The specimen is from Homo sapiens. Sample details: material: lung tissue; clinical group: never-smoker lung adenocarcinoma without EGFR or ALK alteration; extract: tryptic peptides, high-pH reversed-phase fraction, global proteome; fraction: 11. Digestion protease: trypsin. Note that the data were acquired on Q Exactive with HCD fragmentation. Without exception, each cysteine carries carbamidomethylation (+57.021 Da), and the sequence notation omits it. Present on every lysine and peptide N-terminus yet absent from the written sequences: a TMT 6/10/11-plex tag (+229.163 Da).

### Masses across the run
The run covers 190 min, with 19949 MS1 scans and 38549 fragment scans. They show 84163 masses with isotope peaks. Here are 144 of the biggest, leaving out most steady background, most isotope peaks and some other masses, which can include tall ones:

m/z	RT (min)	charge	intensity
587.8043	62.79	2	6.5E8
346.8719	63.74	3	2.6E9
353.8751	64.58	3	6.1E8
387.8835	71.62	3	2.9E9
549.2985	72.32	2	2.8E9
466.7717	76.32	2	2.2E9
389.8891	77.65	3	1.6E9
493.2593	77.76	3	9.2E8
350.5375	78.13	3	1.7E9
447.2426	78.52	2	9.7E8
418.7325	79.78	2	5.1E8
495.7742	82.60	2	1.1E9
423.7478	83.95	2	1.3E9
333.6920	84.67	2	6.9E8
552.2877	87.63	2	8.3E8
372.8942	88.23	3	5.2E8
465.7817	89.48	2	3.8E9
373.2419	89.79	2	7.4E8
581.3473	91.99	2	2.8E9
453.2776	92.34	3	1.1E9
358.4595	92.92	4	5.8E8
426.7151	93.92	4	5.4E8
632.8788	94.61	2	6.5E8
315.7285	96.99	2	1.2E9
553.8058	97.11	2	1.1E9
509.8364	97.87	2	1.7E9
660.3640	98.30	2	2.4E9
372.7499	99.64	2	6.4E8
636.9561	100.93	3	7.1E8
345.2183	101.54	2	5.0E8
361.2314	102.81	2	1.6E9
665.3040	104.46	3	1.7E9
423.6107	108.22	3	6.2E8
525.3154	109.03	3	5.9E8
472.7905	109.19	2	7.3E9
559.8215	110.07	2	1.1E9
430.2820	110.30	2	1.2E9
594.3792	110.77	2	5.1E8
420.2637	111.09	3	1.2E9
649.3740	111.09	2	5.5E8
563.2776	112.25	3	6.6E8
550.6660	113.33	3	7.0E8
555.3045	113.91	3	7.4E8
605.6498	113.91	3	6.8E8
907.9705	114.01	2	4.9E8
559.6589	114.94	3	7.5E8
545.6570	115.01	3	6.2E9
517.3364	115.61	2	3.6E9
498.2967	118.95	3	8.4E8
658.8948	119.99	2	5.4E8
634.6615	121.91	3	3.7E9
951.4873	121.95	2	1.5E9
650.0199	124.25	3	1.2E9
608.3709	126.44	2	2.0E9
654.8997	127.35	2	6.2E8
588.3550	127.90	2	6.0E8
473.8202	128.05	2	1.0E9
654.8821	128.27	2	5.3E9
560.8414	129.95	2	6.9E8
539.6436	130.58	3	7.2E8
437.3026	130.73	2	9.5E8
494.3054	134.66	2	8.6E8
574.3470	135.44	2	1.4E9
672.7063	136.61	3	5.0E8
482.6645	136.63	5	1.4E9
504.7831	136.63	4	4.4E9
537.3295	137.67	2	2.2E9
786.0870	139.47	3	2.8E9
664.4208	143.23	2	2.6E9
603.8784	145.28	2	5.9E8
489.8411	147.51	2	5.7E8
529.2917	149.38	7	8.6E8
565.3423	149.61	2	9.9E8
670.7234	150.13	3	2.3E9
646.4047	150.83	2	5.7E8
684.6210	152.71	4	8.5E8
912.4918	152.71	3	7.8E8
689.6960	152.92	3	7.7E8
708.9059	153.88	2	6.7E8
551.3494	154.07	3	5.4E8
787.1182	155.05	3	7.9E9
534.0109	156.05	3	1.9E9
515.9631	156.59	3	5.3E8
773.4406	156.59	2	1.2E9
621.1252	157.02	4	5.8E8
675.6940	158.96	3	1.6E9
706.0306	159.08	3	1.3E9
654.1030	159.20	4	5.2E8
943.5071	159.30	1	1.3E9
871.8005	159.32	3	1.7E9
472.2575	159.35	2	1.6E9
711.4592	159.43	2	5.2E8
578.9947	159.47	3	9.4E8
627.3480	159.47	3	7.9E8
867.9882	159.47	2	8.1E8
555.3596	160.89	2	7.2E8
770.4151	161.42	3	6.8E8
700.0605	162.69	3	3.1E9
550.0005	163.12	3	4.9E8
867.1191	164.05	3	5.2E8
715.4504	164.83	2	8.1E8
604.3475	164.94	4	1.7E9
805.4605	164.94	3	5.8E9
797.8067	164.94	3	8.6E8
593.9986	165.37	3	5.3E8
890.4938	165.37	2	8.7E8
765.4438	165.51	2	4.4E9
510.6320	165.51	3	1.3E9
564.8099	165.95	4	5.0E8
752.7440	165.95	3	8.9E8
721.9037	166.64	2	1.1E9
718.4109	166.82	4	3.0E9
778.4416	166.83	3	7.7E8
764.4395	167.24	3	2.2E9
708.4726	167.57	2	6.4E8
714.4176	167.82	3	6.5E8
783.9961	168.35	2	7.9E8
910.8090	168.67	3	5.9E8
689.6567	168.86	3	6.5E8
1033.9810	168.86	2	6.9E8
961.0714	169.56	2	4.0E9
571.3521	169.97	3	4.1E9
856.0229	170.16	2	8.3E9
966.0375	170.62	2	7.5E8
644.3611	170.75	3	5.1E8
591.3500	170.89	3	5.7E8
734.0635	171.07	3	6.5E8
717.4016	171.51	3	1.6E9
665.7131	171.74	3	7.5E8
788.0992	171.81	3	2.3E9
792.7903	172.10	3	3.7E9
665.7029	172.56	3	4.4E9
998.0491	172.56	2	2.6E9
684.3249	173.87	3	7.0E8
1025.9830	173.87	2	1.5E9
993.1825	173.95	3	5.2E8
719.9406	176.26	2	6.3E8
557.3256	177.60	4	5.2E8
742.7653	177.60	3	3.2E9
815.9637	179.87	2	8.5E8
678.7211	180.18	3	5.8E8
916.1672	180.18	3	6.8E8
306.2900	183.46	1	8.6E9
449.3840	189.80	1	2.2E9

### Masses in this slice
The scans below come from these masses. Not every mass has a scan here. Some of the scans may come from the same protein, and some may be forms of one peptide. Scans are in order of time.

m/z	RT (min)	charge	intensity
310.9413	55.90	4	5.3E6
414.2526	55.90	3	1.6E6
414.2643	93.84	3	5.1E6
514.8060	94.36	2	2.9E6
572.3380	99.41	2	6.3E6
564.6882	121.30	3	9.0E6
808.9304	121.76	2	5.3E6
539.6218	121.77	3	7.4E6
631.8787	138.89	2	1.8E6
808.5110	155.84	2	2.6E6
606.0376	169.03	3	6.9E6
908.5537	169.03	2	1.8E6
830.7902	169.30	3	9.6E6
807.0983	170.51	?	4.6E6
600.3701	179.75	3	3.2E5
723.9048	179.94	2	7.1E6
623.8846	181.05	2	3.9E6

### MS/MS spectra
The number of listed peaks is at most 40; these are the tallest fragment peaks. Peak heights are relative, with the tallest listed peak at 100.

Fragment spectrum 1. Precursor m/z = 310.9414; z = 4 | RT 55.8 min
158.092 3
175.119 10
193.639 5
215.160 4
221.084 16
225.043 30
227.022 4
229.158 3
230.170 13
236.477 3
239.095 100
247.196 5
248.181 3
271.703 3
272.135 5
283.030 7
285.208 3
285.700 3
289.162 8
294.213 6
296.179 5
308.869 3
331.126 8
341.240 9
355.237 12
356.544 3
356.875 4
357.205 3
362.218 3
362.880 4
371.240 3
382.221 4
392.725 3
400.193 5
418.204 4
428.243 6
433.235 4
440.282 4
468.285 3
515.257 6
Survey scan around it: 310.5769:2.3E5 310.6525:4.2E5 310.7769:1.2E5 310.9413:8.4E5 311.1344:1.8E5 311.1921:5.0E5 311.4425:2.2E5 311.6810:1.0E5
Peaks accounted for: 158.09 is y1-NH3+, 175.12 is y1+, 193.64 is b1++, 229.16 is b2++, 230.17 is whole tag, 272.14 is y2-NH3+, 285.70 is b3++, 289.16 is y2+, 355.24 is b4-NH3++, 392.73 is y6++, 400.19 is y3-H2O+, 418.20 is y3+, 428.24 is y7++, 440.28 is b2-NH3+, 468.29 is b6-NH3++, 515.26 is y4+
First choice: RAIRPENR 0.99
Source protein: Emerin (EMD, P50402)

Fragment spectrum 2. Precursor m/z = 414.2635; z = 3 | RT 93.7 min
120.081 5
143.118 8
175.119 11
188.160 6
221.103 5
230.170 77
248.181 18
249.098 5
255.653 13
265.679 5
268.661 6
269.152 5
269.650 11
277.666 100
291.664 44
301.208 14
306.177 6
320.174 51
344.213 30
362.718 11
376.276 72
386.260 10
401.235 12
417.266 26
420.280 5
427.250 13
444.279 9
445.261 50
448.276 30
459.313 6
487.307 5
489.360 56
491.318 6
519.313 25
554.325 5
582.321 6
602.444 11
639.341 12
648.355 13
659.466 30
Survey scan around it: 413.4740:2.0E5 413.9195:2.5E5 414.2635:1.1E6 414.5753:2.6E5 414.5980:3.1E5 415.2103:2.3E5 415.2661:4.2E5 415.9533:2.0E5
Peaks accounted for: 230.17 is whole tag, 291.66 is b3++, 320.17 is b4++, 344.21 is b1+, 376.28 is y1+, 417.27 is a2+, 427.25 is b2-H2O+, 445.26 is b2+, 489.36 is y2+, 554.33 is a3+, 582.32 is b3+, 602.44 is y3+, 639.34 is b4+, 659.47 is y4+
First choice: NTHGLIK 0.99
Source protein: Focadhesin (FOCAD, Q5VW36)

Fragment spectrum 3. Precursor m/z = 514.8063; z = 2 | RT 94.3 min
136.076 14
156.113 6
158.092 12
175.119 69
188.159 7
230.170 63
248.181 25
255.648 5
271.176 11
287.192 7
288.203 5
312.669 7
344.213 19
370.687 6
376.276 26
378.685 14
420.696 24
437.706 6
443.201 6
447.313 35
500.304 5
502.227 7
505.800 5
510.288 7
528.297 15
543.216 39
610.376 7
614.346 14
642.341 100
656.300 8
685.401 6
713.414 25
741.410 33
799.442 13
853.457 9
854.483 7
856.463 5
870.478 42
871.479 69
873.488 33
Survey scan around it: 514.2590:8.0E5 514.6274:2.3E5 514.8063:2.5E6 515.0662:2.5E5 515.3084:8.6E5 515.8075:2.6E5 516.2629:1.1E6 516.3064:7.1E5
Peaks accounted for: 158.09 is y1-NH3+, 175.12 is y1+, 230.17 is whole tag, 271.18 is y2-NH3+, 287.19 is b1+, 288.20 is y2+, 344.21 is b2+, 500.30 is a4+, 505.80 is parent-H2O++, 510.29 is b4-H2O+, 528.30 is b4+, 614.35 is a5+, 642.34 is b5+, 685.40 is y6+, 713.41 is a6+, 741.41 is b6+
First choice: GGPSNVLR 0.99
Source protein: Vacuolar protein sorting-associated protein 53 homolog (VPS53, Q5VIR6)

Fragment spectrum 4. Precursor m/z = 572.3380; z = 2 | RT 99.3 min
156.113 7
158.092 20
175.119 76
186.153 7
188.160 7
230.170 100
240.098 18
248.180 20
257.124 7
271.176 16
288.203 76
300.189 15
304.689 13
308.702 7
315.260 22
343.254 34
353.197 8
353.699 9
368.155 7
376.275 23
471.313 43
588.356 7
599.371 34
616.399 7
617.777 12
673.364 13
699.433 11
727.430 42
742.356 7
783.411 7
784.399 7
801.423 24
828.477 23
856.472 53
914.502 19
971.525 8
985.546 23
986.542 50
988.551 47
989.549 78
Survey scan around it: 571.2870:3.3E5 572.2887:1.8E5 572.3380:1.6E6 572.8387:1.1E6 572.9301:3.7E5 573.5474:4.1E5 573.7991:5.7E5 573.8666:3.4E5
Peaks accounted for: 158.09 is y1-NH3+, 175.12 is y1+, 230.17 is whole tag, 257.12 is int. QQ, 271.18 is y2-NH3+, 288.20 is y2+, 315.26 is a1+, 343.25 is b1+, 471.31 is b2+, 599.37 is b3+, 673.36 is y5+, 699.43 is a4+, 727.43 is b4+, 783.41 is y6-H2O+, 784.40 is y6-NH3+, 801.42 is y6+, 828.48 is a5+, 856.47 is b5+
First choice: LQQQELR 0.99
Source protein: Kinesin-like protein KIF2A (KIF2A, O00139)

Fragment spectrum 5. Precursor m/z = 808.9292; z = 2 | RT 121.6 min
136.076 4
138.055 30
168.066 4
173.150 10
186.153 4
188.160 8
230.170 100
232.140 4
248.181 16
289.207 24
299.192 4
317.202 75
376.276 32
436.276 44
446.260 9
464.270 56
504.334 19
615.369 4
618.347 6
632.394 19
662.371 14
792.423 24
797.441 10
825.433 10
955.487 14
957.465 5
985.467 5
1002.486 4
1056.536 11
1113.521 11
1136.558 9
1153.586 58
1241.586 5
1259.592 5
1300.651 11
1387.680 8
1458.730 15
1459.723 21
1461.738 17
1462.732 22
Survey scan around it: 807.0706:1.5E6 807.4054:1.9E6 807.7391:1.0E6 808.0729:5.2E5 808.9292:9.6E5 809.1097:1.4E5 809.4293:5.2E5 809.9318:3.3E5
Peaks accounted for: 136.08 is immonium Y, 230.17 is whole tag, 289.21 is a1+, 317.20 is b1+, 376.28 is y1+, 436.28 is a2+, 446.26 is b2-H2O+, 464.27 is b2+, 504.33 is y2+, 615.37 is y3-NH3+, 632.39 is y3+, 662.37 is b4+, 792.42 is y4+, 797.44 is a5+, 825.43 is b5+, 955.49 is y5+, 957.47 is a6+, 985.47 is b6+, 1056.54 is y6+, 1113.52 is b7+, 1136.56 is y7-NH3+, 1153.59 is y7+, 1241.59 is b8+, 1300.65 is y8+
First choice: SFPTYCQQK 0.99
Source protein: Complement factor I (CFI, P05156)

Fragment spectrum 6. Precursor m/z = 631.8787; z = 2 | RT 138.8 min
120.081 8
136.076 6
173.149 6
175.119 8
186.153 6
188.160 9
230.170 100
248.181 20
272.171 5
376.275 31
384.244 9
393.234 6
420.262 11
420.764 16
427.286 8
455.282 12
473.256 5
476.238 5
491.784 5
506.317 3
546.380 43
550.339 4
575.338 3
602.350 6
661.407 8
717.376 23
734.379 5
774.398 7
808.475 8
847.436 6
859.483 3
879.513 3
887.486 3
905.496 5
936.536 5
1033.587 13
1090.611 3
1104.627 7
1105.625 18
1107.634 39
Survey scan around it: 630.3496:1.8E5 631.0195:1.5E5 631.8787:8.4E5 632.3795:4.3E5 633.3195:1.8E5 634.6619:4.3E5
Peaks accounted for: 230.17 is whole tag, 376.28 is y1+, 546.38 is y3+, 602.35 is b3+, 661.41 is y4+, 717.38 is b4+, 774.40 is b5+, 859.48 is a6+, 887.49 is b6+
First choice: VCLDGLK 0.90
Source protein: UV radiation resistance-associated gene protein (UVRAG, Q9P2Y5)

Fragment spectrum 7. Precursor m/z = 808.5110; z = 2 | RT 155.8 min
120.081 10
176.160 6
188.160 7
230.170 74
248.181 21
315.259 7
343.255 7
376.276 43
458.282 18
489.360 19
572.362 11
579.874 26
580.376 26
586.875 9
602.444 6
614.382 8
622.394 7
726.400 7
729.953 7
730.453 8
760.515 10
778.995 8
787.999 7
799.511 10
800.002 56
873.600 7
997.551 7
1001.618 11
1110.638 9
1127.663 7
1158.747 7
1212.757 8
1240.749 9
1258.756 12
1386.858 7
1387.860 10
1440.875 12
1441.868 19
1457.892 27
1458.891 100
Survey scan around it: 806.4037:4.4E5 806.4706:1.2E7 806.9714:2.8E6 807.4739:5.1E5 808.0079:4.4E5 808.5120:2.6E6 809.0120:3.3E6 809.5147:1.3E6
Peaks accounted for: 230.17 is whole tag, 315.26 is a1+, 343.26 is b1+, 376.28 is y1+, 458.28 is b2+, 489.36 is y2+, 579.87 is y8++, 580.38 is y8++ M+1, 602.44 is y3+, 614.38 is b3+, 726.40 is b4-NH3+, 760.52 is y5+, 799.51 is parent-H2O++, 800.00 is parent-NH3++, 873.60 is y6+, 997.55 is b7-NH3+, 1110.64 is b8-NH3+, 1127.66 is b8+, 1158.75 is y8+, 1212.76 is a9+, 1240.75 is b9+
First choice: IDREISAILK 0.99
Source protein: Carboxymethylenebutenolidase homolog (CMBL, Q96DG6)

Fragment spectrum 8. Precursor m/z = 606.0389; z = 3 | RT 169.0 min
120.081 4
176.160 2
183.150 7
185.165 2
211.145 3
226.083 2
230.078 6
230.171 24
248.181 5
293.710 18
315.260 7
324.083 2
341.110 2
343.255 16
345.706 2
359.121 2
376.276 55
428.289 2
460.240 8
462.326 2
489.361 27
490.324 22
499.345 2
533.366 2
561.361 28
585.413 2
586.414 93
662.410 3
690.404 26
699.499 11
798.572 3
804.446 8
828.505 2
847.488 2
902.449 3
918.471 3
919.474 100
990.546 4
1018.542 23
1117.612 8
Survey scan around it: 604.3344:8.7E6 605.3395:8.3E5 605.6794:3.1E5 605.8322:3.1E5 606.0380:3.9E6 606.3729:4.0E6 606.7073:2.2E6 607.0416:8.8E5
Peaks accounted for: 120.08 is immonium F, 183.15 is int. IP-CO, 211.15 is int. IP, 230.08 is int. ND, 230.17 is whole tag, 293.71 is y3++, 315.26 is a1+, 341.11 is int. END-H2O, 343.26 is b1+, 359.12 is int. END, 376.28 is y1+, 462.33 is a2+, 489.36 is y2+, 490.32 is b2+, 533.37 is a3+, 561.36 is b3+, 586.41 is y3+, 662.41 is a4+, 690.40 is b4+, 699.50 is y4+, 798.57 is y5+, 804.45 is b5+, 902.45 is b6-NH3+, 919.47 is b6+, 990.55 is a7+, 1018.54 is b7+, 1117.61 is b8+
First choice: IFAENDVVIPLK 0.99
Source protein: Carboxymethylenebutenolidase homolog (CMBL, Q96DG6)

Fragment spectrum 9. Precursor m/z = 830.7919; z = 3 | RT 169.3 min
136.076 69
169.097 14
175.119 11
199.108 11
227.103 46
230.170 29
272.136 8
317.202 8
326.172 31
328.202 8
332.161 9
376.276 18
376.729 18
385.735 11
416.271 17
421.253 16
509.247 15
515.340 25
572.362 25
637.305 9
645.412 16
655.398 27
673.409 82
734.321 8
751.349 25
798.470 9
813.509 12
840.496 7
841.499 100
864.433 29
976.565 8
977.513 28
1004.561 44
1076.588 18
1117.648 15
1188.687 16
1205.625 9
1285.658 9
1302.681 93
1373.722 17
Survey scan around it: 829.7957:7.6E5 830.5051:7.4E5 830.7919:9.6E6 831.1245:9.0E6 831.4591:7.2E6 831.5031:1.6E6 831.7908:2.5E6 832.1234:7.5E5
Peaks accounted for: 136.08 is immonium Y, 169.10 is int. PA, 175.12 is y1+, 199.11 is int. TP, 227.10 is int. PE, 230.17 is whole tag, 272.14 is y2-NH3+, 317.20 is b1+, 326.17 is int. PEV, 332.16 is int. PAY, 416.27 is b2+, 509.25 is y4+, 515.34 is b3+, 572.36 is b4+, 637.31 is y5+, 645.41 is a5+, 655.40 is b5-H2O+, 673.41 is b5+, 734.32 is y6-NH3+, 751.35 is y6+, 813.51 is a7+, 841.50 is b7+, 864.43 is y7+, 976.57 is a8+, 977.51 is y8+, 1004.56 is b8+, 1076.59 is y9+, 1117.65 is b9+, 1188.69 is b10+, 1205.63 is y10+, 1285.66 is y11-NH3+, 1302.68 is y11+, 1373.72 is y12+
First choice: SVVGTPAYLAPEVLLNQGYNR 0.99
Source protein: Serine/threonine-protein kinase D2 (PRKD2, Q9BZL6)

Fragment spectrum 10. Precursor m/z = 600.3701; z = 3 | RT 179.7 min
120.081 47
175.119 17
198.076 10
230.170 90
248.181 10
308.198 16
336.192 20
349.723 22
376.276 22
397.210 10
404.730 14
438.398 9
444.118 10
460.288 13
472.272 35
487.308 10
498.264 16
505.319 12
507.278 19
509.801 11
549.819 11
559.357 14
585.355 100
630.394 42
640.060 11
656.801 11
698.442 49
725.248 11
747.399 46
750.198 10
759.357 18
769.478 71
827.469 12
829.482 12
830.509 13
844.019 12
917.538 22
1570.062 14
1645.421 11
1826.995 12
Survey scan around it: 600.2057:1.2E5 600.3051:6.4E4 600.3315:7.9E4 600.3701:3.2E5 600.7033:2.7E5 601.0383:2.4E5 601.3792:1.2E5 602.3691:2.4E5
Peaks accounted for: 175.12 is y1+, 230.17 is whole tag, 460.29 is y4+, 472.27 is b3+, 559.36 is y5+, 585.36 is b4+, 630.39 is y6+, 698.44 is b5+, 769.48 is b6+, 830.51 is y8+, 917.54 is y9+
First choice: GNALLALSSLAVVVSR 0.99
Source protein: Focadhesin (FOCAD, Q5VW36)

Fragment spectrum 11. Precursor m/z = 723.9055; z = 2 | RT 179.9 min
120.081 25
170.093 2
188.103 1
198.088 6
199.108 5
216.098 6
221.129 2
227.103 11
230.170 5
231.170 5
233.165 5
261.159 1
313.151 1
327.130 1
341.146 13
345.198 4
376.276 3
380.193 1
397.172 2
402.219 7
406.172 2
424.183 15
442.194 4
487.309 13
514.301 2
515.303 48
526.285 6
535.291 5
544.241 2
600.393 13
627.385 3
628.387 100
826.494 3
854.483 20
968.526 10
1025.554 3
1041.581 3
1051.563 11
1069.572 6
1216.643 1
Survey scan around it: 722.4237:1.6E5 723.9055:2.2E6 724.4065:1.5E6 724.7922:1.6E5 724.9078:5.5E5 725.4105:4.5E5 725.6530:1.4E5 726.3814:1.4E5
Peaks accounted for: 120.08 is immonium F, 188.10 is int. NT-CO, 198.09 is int. NT-H2O, 199.11 is int. PE-CO, 216.10 is int. NT, 227.10 is int. PE, 230.17 is whole tag, 231.17 is y2+, 233.17 is int. FI-CO, 261.16 is int. FI, 341.15 is int. PEN, 345.20 is b1+, 402.22 is b2+, 442.19 is int. PENT, 487.31 is a3+, 515.30 is b3+, 600.39 is a4+, 628.39 is b4+, 854.48 is b6+, 968.53 is b7+, 1041.58 is a8+, 1051.56 is b8-H2O+, 1069.57 is b8+, 1216.64 is b9+
First choice: DGLLPENTFIV 0.99
Source protein: Glucose-6-phosphate 1-dehydrogenase (G6PD, P11413)

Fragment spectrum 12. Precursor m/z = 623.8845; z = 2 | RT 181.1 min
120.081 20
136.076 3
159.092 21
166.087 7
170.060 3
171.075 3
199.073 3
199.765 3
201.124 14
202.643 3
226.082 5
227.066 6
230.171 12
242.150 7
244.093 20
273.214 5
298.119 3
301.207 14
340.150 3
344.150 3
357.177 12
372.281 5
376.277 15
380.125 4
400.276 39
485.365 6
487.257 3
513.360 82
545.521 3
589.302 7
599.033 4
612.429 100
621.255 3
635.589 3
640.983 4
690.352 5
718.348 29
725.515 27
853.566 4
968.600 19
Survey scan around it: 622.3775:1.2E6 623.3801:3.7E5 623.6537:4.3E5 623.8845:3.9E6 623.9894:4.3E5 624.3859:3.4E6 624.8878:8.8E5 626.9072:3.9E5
Peaks accounted for: 120.08 is immonium F, 166.09 is y1+, 230.17 is whole tag, 242.15 is int. IQ, 244.09 is int. QD, 273.21 is a1+, 301.21 is b1+, 357.18 is int. IQD, 372.28 is a2+, 400.28 is b2+, 485.37 is a3+, 513.36 is b3+, 612.43 is b4+, 725.52 is b5+, 853.57 is b6+, 968.60 is b7+
First choice: AVIVIQDIF 0.99
Source protein: Carboxymethylenebutenolidase homolog (CMBL, Q96DG6)

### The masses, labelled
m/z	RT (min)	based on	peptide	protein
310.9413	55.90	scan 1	RAIRPENR	EMD
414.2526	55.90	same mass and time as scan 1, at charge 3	RAIRPENR	EMD
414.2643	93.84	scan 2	NTHGLIK	FOCAD
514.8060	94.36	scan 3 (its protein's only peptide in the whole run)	GGPSNVLR	VPS53 (rests on one peptide)
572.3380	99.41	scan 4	LQQQELR	KIF2A
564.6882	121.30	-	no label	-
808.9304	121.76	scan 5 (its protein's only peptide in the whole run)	SFPTYCQQK	CFI (rests on one peptide)
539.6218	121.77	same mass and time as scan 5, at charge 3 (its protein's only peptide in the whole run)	SFPTYCQQK	CFI (rests on one peptide)
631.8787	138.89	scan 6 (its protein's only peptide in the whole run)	VCLDGLK	UVRAG (rests on one peptide)
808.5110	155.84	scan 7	IDREISAILK	CMBL
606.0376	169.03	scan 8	IFAENDVVIPLK	CMBL
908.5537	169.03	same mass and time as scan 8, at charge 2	IFAENDVVIPLK	CMBL
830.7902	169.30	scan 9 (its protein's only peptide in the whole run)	SVVGTPAYLAPEVLLNQGYNR	PRKD2 (rests on one peptide)
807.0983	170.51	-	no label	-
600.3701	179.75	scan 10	GNALLALSSLAVVVSR	FOCAD
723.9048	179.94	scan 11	DGLLPENTFIV	G6PD
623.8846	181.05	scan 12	AVIVIQDIF	CMBL

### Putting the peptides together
- Scans 2 and 10: 2 peptides of Focadhesin (FOCAD, Q5VW36). These scans cover residues 97-103 and 958-973 of its 1801 residues.
- Scans 7, 8 and 12: 3 peptides of Carboxymethylenebutenolidase homolog (CMBL, Q96DG6). These scans cover residues 44-52, 106-115 and 174-185 of its 245 residues.